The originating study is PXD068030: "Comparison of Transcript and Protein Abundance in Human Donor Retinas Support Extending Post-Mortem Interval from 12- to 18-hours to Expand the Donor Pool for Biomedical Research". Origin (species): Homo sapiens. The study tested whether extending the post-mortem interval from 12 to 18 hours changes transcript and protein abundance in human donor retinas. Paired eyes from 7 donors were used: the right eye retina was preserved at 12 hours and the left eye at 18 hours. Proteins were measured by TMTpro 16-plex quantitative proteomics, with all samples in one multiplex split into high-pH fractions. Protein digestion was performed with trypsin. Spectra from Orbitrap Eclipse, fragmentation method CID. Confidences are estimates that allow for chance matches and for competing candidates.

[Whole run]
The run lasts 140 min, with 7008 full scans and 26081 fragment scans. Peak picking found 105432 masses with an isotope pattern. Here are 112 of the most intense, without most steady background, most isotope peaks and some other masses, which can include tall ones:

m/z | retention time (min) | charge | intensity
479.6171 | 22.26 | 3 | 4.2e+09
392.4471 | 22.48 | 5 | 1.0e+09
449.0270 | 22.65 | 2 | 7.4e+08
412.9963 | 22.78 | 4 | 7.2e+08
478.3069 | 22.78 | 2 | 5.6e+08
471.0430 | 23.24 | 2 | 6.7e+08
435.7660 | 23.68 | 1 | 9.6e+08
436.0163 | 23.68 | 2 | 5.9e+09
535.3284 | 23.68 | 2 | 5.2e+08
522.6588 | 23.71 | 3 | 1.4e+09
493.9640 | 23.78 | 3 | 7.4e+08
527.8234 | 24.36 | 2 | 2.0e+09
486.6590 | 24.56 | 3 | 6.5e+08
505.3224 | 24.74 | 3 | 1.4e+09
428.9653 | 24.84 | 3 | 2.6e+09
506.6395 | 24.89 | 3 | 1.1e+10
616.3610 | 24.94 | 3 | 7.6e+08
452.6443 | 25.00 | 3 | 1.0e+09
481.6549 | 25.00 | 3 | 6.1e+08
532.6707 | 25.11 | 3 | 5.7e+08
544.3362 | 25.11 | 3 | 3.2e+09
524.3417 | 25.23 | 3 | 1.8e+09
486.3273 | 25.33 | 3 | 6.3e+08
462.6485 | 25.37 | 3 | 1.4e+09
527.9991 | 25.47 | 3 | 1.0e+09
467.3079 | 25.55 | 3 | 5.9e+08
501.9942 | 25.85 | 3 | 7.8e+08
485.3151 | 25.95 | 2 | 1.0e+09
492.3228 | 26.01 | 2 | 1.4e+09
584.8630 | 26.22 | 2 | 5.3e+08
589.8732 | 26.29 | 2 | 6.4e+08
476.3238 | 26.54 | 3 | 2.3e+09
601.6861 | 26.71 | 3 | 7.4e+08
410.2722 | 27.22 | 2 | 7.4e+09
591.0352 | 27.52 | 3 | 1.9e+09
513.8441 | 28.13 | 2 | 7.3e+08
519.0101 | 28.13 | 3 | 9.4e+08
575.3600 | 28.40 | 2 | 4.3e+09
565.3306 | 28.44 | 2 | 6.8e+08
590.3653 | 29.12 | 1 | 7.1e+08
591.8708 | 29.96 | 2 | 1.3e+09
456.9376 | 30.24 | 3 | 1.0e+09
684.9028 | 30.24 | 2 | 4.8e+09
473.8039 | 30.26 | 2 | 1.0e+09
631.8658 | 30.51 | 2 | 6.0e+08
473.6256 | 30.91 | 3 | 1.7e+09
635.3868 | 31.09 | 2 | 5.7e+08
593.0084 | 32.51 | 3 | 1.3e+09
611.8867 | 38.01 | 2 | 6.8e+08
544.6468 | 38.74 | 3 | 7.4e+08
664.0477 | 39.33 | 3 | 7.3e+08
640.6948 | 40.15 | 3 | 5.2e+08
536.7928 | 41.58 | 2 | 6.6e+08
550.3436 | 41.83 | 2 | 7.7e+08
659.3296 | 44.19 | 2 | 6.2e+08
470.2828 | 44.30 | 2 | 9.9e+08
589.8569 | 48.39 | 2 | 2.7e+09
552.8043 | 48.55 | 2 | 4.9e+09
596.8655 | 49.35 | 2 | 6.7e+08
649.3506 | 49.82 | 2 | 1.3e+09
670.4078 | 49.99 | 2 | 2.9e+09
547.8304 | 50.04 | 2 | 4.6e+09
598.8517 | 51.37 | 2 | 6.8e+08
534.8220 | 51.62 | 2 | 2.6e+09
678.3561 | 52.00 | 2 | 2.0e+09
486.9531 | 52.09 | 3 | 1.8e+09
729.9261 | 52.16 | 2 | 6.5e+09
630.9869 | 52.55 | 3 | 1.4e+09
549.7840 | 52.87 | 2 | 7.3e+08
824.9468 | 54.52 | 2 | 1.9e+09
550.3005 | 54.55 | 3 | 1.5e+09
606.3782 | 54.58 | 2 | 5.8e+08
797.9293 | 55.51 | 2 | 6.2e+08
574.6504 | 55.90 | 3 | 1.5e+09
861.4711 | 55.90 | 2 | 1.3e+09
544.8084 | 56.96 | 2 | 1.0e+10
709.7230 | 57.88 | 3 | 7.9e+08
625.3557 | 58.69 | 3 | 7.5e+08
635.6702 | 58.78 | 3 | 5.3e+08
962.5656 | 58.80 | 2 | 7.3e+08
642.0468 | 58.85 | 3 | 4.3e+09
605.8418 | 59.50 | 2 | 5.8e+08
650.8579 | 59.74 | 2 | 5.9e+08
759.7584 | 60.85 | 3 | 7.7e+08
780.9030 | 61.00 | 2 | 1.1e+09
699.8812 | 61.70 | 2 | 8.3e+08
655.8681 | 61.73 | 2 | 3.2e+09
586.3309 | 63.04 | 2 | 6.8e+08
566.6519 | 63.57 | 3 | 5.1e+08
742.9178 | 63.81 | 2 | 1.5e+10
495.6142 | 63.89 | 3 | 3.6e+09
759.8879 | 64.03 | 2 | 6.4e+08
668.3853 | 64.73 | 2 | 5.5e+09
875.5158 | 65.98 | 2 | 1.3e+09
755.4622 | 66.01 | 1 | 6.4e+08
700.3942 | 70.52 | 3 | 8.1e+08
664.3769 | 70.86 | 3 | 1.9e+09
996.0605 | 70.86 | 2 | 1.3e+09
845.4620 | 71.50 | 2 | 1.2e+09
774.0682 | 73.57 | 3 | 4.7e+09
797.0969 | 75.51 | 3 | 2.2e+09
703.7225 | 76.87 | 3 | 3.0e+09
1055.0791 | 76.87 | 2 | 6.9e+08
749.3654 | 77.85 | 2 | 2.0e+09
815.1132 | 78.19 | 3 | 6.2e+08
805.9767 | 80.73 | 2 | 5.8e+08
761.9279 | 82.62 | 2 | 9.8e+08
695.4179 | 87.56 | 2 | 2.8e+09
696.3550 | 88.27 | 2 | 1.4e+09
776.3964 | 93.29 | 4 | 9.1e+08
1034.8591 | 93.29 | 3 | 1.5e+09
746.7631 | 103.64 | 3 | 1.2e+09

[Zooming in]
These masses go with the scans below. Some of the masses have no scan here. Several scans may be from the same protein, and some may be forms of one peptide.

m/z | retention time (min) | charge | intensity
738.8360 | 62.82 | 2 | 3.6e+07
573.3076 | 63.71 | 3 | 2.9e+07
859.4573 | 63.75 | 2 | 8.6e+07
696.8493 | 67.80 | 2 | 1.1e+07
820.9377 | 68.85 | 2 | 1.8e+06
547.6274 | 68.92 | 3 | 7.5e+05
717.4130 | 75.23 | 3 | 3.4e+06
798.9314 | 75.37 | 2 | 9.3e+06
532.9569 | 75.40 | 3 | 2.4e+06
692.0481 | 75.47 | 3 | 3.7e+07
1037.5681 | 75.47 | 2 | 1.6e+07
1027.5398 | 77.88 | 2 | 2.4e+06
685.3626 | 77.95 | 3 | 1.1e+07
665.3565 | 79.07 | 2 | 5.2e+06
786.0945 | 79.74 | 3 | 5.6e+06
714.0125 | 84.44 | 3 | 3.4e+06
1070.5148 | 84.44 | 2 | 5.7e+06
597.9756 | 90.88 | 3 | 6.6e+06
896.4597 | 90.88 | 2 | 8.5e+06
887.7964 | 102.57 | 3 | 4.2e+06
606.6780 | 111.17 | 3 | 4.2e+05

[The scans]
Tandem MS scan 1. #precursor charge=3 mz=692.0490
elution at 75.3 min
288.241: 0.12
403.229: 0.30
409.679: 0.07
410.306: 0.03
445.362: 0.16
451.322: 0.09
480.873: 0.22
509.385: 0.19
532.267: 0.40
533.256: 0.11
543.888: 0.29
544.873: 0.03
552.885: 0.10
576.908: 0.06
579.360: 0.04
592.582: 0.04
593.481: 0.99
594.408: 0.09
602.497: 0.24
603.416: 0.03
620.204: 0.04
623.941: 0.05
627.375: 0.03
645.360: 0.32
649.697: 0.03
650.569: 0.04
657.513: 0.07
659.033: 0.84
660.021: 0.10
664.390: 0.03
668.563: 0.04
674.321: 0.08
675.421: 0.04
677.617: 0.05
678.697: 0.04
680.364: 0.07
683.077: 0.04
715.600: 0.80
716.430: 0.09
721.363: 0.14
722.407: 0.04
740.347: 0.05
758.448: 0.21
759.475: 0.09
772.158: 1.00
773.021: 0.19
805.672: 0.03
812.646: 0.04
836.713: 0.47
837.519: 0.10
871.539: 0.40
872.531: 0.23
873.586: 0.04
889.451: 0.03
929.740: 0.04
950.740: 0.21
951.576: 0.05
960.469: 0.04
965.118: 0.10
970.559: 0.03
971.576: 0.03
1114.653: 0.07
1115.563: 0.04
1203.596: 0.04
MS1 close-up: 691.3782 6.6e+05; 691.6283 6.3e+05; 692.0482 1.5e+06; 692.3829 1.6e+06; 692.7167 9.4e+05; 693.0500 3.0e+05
What it could be:
1) (tmtpro)-AC(cam)ANPAAGSVILLEN(deam)LR (90%)
Protein: Phosphoglycerate kinase 1 (PGK1, P00558)
Peak identities: 403.229 -> y3+ | 532.267 -> y4+ | 645.360 -> y5+ | 721.363 -> b4+ | 758.448 -> y6+ | 871.539 -> y7+ | 872.531 -> y7+ isotope | 889.451 -> b6+ | 960.469 -> b7+ | 970.559 -> y8+ | 971.576 -> y8+ isotope | 1114.653 -> y10+ | 1203.596 -> b10+

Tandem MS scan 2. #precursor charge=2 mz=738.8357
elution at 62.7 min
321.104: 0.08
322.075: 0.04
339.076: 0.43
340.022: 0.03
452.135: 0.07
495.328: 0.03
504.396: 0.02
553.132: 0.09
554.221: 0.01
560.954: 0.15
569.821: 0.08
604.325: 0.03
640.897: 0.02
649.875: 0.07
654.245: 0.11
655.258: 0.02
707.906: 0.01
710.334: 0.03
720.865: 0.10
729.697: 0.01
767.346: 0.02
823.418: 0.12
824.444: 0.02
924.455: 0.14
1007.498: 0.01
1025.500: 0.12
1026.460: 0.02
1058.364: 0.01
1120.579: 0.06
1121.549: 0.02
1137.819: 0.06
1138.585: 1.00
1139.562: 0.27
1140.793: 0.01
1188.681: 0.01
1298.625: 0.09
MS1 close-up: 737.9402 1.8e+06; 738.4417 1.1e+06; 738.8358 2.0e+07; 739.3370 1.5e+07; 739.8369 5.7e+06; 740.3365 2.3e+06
What it could be:
1) (tmtpro)-NC(cam)MLTTIC(cam)C(cam) (99%)
Protein: Rhodopsin (RHO, P08100)
Peak identities: 339.076 -> y2+ | 654.245 -> y5+ | 655.258 -> y5+ isotope | 710.334 -> b3+ | 767.346 -> y6+ | 823.418 -> b4+ | 924.455 -> b5+ | 1007.498 -> b6-H2O+ | 1025.500 -> b6+ | 1120.579 -> b7-H2O+ | 1121.549 -> b7-NH3+ | 1138.585 -> b7+ | 1298.625 -> b8+

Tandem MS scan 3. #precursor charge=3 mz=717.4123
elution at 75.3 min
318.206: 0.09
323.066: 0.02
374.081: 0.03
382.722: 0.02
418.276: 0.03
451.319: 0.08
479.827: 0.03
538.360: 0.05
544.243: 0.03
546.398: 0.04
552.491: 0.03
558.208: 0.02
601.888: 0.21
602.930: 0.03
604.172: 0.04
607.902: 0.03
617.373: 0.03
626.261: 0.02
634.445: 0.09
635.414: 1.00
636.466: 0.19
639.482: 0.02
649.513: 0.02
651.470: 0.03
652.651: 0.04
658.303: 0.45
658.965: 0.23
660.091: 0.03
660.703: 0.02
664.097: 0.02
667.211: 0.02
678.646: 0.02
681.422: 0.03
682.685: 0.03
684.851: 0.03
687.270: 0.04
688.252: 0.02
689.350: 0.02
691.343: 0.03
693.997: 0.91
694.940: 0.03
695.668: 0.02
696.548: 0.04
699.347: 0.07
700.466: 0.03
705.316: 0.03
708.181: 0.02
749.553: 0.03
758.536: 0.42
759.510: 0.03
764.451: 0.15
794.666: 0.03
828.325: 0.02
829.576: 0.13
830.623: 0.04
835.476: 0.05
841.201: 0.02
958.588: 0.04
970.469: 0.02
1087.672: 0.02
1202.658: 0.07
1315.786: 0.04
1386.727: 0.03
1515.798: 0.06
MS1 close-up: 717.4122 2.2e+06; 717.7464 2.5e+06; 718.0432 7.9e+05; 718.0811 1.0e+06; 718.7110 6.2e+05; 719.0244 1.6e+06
What it could be:
1) (tmtpro)-LQLGIEEDLAEPSK(tmtpro) (99%)
Protein: Ubiquitin carboxyl-terminal hydrolase 48 (USP48, Q86UV5)
Peak identities: 318.206 -> y3++ | 382.722 -> y4++ | 451.319 -> y1+ | 538.360 -> y2+ | 617.373 -> y3-H2O+ | 635.414 -> y3+ | 764.451 -> y4+ | 829.576 -> b5+ | 835.476 -> y5+ | 958.588 -> b6+ | 1087.672 -> b7+ | 1202.658 -> b8+ | 1315.786 -> b9+ | 1386.727 -> b10+ | 1515.798 -> b11+

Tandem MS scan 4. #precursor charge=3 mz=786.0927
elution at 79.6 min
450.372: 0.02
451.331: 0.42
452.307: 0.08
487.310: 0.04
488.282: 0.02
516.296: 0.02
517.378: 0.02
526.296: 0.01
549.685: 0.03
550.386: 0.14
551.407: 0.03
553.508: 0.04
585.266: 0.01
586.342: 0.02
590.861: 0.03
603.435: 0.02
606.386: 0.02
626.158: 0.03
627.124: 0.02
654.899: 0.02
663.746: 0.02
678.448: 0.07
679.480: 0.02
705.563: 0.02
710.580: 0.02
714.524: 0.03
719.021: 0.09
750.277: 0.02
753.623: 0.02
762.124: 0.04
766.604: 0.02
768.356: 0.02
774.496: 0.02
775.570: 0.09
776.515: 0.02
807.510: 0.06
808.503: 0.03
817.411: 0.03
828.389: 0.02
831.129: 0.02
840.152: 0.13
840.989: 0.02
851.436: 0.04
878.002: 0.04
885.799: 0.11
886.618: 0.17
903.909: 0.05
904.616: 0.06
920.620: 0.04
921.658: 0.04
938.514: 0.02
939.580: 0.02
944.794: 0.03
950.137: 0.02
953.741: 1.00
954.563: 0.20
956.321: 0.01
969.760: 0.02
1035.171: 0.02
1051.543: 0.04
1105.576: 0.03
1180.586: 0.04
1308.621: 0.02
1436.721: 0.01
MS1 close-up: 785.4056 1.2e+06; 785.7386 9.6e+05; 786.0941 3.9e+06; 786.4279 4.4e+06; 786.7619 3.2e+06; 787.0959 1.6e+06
What it could be:
1) (tmtpro)-MADSAASLEQQLEQVK(tmtpro) (99%)
Protein: Golgin subfamily A member 3 (GOLGA3, Q08378)
Peak identities: 451.331 -> y1+ | 516.296 -> y6-NH3++ | 550.386 -> y2+ | 678.448 -> y3+ | 807.510 -> y4+ | 808.503 -> y4+ isotope | 851.436 -> b6+ | 1051.543 -> b8+ | 1180.586 -> b9+ | 1308.621 -> b10+ | 1436.721 -> b11+

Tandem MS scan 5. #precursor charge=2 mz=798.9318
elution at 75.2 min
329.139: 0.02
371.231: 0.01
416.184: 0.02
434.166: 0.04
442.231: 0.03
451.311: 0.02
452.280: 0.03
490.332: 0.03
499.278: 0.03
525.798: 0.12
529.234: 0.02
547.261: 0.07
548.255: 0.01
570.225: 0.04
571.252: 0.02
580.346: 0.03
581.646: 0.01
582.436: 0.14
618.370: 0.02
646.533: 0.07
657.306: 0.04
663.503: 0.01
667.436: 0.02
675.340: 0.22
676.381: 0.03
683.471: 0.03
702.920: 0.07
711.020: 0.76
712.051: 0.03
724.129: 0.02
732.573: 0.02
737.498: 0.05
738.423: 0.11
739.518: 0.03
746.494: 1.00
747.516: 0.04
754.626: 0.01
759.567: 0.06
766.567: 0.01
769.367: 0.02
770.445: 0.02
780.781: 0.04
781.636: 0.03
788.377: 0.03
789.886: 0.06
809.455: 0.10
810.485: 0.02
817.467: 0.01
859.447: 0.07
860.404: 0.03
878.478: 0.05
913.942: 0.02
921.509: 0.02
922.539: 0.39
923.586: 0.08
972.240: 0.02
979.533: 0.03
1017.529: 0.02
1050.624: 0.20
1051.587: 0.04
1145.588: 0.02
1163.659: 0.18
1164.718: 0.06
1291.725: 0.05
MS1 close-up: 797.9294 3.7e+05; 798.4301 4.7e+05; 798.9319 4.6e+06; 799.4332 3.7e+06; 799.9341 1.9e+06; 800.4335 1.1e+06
What it could be:
1) (tmtpro)-FQSAAIGALQEAS (99%)
Protein: Histone H3.3 (H3-3A, P84243) (or a close relative)
Peak identities: 416.184 -> y4-H2O+ | 442.231 -> int(ALQE) | 452.280 -> b1+ | 547.261 -> y5+ | 548.255 -> y5+ isotope | 580.346 -> b2+ | 657.306 -> y7-H2O+ | 675.340 -> y7+ | 738.423 -> b4+ | 809.455 -> b5+ | 859.447 -> y9+ | 922.539 -> b6+ | 979.533 -> b7+ | 1017.529 -> y11+ | 1050.624 -> b8+ | 1145.588 -> y12+ | 1163.659 -> b9+ | 1291.725 -> b10+

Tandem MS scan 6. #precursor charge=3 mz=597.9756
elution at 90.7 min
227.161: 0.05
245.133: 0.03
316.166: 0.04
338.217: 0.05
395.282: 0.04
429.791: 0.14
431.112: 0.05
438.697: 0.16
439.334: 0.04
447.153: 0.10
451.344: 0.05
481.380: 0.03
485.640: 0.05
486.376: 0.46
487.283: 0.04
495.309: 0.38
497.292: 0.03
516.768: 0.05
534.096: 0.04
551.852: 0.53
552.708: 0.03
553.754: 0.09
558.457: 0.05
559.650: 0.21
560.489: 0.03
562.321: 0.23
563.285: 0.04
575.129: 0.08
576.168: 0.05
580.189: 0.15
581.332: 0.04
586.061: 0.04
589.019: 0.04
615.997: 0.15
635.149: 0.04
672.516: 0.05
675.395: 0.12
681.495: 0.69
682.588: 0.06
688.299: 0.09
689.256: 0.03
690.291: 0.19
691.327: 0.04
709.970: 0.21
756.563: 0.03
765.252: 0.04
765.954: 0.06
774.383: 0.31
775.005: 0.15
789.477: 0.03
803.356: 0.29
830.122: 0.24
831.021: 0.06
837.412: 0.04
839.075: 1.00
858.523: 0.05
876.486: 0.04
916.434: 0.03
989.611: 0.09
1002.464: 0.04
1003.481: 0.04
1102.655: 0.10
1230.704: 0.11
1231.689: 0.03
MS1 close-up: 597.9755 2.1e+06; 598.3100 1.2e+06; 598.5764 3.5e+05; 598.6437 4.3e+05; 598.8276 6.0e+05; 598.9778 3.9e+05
What it could be:
1) (tmtpro)-DAAINSLLQMGEEP (90%)
Protein: Toll-interacting protein (TOLLIP, Q9H0E2)
Peak identities: 562.321 -> b3+ | 675.395 -> b4+ | 690.291 -> y6+ | 803.356 -> y7+ | 876.486 -> b6+ | 916.434 -> y8+ | 1003.481 -> y9+ | 1102.655 -> b8+ | 1230.704 -> b9+ | 1231.689 -> b9+ isotope

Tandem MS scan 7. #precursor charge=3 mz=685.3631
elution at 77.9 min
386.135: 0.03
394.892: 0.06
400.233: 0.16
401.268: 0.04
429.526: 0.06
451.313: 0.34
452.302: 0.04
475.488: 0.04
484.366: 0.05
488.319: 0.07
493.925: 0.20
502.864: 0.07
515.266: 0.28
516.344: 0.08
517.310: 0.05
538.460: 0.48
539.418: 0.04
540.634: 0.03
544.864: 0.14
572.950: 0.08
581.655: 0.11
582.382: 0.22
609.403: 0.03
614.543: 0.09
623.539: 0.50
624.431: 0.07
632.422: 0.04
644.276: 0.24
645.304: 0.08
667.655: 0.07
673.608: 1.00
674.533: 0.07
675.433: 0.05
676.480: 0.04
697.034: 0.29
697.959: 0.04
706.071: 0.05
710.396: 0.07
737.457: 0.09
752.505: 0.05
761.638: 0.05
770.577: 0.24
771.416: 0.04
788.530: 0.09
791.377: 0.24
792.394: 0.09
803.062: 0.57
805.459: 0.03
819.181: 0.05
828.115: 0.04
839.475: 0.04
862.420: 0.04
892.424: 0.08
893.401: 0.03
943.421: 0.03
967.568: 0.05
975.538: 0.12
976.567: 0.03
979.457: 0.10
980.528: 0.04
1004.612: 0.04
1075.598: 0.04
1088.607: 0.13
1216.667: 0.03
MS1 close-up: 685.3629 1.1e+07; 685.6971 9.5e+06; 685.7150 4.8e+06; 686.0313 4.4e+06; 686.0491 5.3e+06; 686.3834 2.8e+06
What it could be:
1) (tmtpro)-LVSALSEASTFEDPQR (99%)
Protein: Sterile alpha motif domain-containing protein 11 (SAMD11, Q96NU1)
Peak identities: 400.233 -> y3+ | 515.266 -> y4+ | 675.433 -> b4+ | 788.530 -> b5+ | 791.377 -> y6+ | 792.394 -> y6+ isotope | 892.424 -> y7+ | 979.457 -> y8+ | 1004.612 -> b7+

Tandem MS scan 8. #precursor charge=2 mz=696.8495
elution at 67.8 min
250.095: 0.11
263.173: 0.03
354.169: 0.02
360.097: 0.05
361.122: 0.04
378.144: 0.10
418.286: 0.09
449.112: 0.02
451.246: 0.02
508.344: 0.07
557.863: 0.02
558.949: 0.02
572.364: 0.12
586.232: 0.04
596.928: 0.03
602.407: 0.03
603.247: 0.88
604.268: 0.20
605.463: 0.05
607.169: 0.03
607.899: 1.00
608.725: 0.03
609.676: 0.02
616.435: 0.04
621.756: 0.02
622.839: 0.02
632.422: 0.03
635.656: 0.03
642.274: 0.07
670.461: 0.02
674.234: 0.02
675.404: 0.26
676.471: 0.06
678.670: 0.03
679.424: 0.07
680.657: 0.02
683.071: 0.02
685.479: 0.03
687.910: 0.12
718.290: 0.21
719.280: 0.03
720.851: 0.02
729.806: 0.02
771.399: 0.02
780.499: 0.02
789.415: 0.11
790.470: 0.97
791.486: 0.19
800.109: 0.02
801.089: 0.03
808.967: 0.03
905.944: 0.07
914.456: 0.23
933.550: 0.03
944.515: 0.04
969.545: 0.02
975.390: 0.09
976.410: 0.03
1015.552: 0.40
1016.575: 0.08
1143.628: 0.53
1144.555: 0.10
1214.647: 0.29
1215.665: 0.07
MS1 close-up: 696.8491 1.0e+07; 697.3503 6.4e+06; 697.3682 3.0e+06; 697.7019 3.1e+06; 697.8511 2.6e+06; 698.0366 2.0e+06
What it could be:
1) (tmtpro)-LWADPGAQAC(cam) (99%)
Protein: Guanine nucleotide-binding protein G(z) subunit alpha (GNAZ, P19086)
Peak identities: 250.095 -> y2+ | 361.122 -> y3-NH3+ | 378.144 -> y3+ | 418.286 -> b1+ | 586.232 -> y6-NH3+ | 603.247 -> y6+ | 675.404 -> b3+ | 718.290 -> y7+ | 790.470 -> b4+ | 791.486 -> b4+ isotope | 944.515 -> b6+ | 975.390 -> y9+ | 976.410 -> y9+ isotope | 1015.552 -> b7+ | 1143.628 -> b8+ | 1214.647 -> b9+ | 1215.665 -> b9+ isotope

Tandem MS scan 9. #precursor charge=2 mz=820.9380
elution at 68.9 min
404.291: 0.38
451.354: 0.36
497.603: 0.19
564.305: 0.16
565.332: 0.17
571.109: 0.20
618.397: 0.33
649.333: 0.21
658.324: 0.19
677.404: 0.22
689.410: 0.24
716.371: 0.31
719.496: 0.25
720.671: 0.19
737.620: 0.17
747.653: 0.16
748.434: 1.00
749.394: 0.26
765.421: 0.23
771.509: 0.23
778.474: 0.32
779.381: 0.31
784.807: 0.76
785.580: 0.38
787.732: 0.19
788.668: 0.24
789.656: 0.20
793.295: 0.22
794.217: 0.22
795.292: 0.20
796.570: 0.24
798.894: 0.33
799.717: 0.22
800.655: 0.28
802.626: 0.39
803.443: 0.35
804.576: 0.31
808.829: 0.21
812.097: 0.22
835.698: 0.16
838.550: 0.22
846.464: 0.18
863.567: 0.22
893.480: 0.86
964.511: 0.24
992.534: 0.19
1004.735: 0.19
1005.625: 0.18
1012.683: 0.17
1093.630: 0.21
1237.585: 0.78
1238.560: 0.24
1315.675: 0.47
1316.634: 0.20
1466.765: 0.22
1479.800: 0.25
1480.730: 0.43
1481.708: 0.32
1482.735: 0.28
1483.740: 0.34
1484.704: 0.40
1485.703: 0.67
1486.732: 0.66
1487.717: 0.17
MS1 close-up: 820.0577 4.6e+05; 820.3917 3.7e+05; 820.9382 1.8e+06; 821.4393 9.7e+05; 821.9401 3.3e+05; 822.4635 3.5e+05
What it could be:
1) (tmtpro)-VC(cam)LTDVTIMER (99%)
Protein: DNA repair protein RAD50 (RAD50, Q92878)
Peak identities: 404.291 -> b1+ | 564.305 -> b2+ | 649.333 -> y5+ | 677.404 -> b3+ | 748.434 -> y6+ | 778.474 -> b4+ | 893.480 -> b5+ | 964.511 -> y8+ | 992.534 -> b6+ | 1093.630 -> b7+ | 1237.585 -> y10+ | 1466.765 -> b10+

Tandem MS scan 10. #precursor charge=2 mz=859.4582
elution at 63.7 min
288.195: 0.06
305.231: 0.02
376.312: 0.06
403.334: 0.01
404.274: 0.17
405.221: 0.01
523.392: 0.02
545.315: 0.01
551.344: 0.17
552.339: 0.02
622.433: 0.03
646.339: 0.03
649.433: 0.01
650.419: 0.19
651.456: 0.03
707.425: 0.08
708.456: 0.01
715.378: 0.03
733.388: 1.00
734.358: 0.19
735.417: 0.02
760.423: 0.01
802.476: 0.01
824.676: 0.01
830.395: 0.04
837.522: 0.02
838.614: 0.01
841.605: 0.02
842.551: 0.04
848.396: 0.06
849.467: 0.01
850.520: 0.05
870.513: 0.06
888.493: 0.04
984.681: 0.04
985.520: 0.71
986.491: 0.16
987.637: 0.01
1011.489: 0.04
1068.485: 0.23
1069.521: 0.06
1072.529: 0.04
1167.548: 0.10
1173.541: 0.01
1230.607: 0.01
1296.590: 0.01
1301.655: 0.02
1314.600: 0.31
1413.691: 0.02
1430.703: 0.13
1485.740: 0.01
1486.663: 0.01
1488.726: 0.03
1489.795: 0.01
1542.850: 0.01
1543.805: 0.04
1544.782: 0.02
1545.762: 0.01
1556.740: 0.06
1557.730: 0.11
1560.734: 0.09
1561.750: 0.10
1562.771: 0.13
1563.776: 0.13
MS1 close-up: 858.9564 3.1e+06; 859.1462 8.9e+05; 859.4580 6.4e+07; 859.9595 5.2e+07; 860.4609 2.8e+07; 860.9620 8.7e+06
What it could be:
1) (tmtpro)-VFVGYN(deam)STGAELR (99%)
Protein: Synaptotagmin-1 (SYT1, P21579)
Peak identities: 288.195 -> y2+ | 404.274 -> b1+ | 545.315 -> y5+ | 551.344 -> b2+ | 552.339 -> b2+ isotope | 622.433 -> a3+ | 646.339 -> y6+ | 650.419 -> b3+ | 707.425 -> b4+ | 715.378 -> y7-H2O+ | 733.388 -> y7+ | 830.395 -> y8-H2O+ | 848.396 -> y8+ | 870.513 -> b5+ | 985.520 -> b6+ | 1011.489 -> y9+ | 1068.485 -> y10+ | 1072.529 -> b7+ | 1167.548 -> y11+ | 1230.607 -> b9+ | 1296.590 -> y12-H2O+ | 1301.655 -> b10+ | 1314.600 -> y12+ | 1413.691 -> b11-NH3+ | 1430.703 -> b11+ | 1543.805 -> b12+

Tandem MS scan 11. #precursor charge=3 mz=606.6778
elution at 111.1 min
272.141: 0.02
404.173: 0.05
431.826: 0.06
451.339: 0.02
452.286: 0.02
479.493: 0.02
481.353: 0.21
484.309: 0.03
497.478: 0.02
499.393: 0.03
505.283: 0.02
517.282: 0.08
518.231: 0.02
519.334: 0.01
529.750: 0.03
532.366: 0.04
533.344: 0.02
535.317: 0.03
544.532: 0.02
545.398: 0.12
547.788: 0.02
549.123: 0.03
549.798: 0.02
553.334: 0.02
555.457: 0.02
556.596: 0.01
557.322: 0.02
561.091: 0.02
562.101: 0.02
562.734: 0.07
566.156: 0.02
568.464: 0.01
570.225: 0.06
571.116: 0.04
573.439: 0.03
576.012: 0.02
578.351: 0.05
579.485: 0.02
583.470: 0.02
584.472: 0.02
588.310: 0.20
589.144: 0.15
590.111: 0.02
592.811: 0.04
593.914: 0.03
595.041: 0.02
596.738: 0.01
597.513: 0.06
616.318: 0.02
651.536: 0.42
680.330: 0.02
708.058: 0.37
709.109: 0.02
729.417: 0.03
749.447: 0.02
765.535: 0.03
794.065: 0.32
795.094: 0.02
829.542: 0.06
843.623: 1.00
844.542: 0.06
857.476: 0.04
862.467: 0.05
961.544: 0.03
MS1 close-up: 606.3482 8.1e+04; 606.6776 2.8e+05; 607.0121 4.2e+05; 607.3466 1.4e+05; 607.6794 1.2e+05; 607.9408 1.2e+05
What it could be:
1) (tmtpro)-SEVELVQLVIDGVN (60%)
2) (tmtpro)-SEVELVQIVIDGVN (25%)
The I/L forms fit the peaks equally well.
Protein: Creatine kinase U-type, mitochondrial (CKMT1A, P12532) (or a close relative)
Peak identities, assuming the first: 404.173 -> y4+ | 517.282 -> y5+ | 616.318 -> y6+ | 729.417 -> y7+ | 857.476 -> y8+ | 862.467 -> b5+ | 961.544 -> b6+

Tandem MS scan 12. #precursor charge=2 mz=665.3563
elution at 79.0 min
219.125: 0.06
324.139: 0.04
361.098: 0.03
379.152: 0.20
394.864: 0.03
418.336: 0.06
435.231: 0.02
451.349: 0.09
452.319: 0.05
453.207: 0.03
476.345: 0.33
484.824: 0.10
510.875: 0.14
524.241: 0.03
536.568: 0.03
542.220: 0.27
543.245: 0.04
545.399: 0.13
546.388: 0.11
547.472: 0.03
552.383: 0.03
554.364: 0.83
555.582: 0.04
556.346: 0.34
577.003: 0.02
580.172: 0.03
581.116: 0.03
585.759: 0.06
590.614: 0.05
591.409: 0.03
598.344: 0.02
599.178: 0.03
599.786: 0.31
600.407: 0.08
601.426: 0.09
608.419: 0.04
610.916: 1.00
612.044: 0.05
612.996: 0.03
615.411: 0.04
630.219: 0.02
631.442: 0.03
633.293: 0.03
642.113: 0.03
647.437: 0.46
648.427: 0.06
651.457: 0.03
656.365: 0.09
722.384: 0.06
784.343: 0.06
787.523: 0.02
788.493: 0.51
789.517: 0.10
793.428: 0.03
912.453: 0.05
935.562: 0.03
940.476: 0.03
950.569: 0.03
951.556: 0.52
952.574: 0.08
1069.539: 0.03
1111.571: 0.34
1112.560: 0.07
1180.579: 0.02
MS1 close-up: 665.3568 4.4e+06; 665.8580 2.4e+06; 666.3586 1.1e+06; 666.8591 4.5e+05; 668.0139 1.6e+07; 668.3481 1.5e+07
What it could be:
1) (tmtpro)-LQLEYC(cam)SL (98%)
Protein: Ribonuclease inhibitor (RNH1, P13489)
Peak identities: 219.125 -> y2+ | 379.152 -> y3+ | 542.220 -> y4+ | 631.442 -> a3+ | 656.365 -> precursor-H2O++ | 784.343 -> y6+ | 788.493 -> b4+ | 951.556 -> b5+ | 952.574 -> b5+ isotope | 1111.571 -> b6+ | 1112.560 -> b6+ isotope | 1180.579 -> b7-H2O+

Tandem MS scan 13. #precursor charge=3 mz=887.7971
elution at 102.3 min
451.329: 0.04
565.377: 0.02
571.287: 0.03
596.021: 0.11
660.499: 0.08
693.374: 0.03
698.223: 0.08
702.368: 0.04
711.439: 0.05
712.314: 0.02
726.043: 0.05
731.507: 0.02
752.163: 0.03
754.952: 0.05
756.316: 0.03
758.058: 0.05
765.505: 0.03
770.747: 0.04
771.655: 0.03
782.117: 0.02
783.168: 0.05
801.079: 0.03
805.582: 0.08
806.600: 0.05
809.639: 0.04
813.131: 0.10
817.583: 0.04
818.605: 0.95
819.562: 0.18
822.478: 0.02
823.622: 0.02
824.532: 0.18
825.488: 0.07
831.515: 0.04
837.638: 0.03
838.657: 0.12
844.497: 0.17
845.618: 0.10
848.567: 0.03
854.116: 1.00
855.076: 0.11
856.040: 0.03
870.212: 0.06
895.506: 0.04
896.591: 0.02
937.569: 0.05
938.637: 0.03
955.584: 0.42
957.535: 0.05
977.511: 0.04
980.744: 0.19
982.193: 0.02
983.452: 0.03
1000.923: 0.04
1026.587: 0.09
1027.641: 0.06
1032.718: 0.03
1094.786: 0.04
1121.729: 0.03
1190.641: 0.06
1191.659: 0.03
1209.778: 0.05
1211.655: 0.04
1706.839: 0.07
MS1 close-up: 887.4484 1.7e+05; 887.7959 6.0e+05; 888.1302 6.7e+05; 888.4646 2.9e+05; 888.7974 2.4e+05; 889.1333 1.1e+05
What it could be:
1) (tmtpro)-NVSTGDVNVEMNAAPGVDLTQLL (60%)
Protein: Keratin, type I cytoskeletal 10 (KRT10, P13645) (or a close relative), a common contaminant, if the peptide is right
Peak identities: 937.569 -> y9-H2O+ | 955.584 -> y9+ | 977.511 -> b7+ | 1026.587 -> y10+ | 1190.641 -> b9+ | 1191.659 -> b9+ isotope | 1211.655 -> y12+ | 1706.839 -> b14+

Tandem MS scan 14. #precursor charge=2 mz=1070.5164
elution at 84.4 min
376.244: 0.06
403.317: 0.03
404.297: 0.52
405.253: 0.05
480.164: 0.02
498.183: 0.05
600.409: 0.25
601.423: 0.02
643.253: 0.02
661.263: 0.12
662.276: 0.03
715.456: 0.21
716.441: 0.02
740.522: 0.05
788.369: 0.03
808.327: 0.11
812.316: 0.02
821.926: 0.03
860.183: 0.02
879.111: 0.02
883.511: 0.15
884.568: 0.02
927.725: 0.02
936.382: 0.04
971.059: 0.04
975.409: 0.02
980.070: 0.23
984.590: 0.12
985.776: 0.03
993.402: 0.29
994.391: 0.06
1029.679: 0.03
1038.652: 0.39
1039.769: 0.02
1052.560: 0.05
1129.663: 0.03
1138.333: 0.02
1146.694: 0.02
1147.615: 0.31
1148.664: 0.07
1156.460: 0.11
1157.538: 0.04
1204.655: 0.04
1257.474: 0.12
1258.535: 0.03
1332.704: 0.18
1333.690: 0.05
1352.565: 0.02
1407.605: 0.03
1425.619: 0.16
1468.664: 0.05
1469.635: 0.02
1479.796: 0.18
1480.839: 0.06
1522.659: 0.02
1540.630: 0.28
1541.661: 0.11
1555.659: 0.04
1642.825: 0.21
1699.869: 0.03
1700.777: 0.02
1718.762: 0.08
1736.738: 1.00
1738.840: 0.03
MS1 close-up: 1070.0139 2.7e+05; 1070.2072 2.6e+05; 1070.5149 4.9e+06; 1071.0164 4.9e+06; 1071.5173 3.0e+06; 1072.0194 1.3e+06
What it could be:
1) (tmtpro)-VPVDPATYGQFYGGDSY (99%)
Protein: Gelsolin (GSN, P06396)
Peak identities: 404.297 -> b1+ | 480.164 -> y5-H2O+ | 498.183 -> y5+ | 600.409 -> b3+ | 601.423 -> b3+ isotope | 643.253 -> y6-H2O+ | 661.263 -> y6+ | 662.276 -> y6+ isotope | 715.456 -> b4+ | 808.327 -> y7+ | 883.511 -> b6+ | 936.382 -> y8+ | 975.409 -> y9-H2O+ | 984.590 -> b7+ | 993.402 -> y9+ | 994.391 -> y9+ isotope | 1129.663 -> b8-H2O+ | 1147.615 -> b8+ | 1156.460 -> y10+ | 1204.655 -> b9+ | 1257.474 -> y11+ | 1332.704 -> b10+ | 1333.690 -> b10+ isotope | 1407.605 -> y13-H2O+ | 1425.619 -> y13+ | 1479.796 -> b11+ | 1522.659 -> y14-H2O+ | 1540.630 -> y14+ | 1642.825 -> b12+ | 1699.869 -> b13+ | 1718.762 -> y16-H2O+ | 1736.738 -> y16+ | 1738.840 -> b14-H2O+

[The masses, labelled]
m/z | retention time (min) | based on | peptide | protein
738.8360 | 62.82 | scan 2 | (tmtpro)-NC(cam)MLTTIC(cam)C(cam) | RHO
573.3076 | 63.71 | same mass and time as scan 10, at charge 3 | (tmtpro)-VFVGYN(deam)STGAELR | SYT1
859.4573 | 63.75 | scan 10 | (tmtpro)-VFVGYN(deam)STGAELR | SYT1
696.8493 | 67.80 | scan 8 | (tmtpro)-LWADPGAQAC(cam) | GNAZ
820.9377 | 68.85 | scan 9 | (tmtpro)-VC(cam)LTDVTIMER | RAD50
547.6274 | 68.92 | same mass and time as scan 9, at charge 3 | (tmtpro)-VC(cam)LTDVTIMER | RAD50
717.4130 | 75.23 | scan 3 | (tmtpro)-LQLGIEEDLAEPSK(tmtpro) | USP48
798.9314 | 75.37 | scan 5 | (tmtpro)-FQSAAIGALQEAS | H3-3A (or a close relative)
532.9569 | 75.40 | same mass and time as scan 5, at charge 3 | (tmtpro)-FQSAAIGALQEAS | H3-3A (or a close relative)
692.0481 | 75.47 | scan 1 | (tmtpro)-AC(cam)ANPAAGSVILLEN(deam)LR | PGK1
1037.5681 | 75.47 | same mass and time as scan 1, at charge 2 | (tmtpro)-AC(cam)ANPAAGSVILLEN(deam)LR | PGK1
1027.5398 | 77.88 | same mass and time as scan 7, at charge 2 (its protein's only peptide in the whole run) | (tmtpro)-LVSALSEASTFEDPQR | SAMD11 (rests on one peptide)
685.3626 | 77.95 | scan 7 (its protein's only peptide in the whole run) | (tmtpro)-LVSALSEASTFEDPQR | SAMD11 (rests on one peptide)
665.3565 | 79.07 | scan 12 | (tmtpro)-LQLEYC(cam)SL | RNH1
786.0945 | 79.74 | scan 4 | (tmtpro)-MADSAASLEQQLEQVK(tmtpro) | GOLGA3
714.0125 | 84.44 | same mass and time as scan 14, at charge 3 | (tmtpro)-VPVDPATYGQFYGGDSY | GSN
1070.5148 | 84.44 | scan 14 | (tmtpro)-VPVDPATYGQFYGGDSY | GSN
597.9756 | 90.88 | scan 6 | (tmtpro)-DAAINSLLQMGEEP | TOLLIP
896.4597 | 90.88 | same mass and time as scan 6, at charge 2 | (tmtpro)-DAAINSLLQMGEEP | TOLLIP
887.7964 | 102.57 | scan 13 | (tmtpro)-NVSTGDVNVEMNAAPGVDLTQLL (uncertain) | KRT10 (or a close relative), a contaminant, if the peptide is right
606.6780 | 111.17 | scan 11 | (tmtpro)-SEVELVQLVIDGVN (I or L uncertain) | CKMT1A (or a close relative)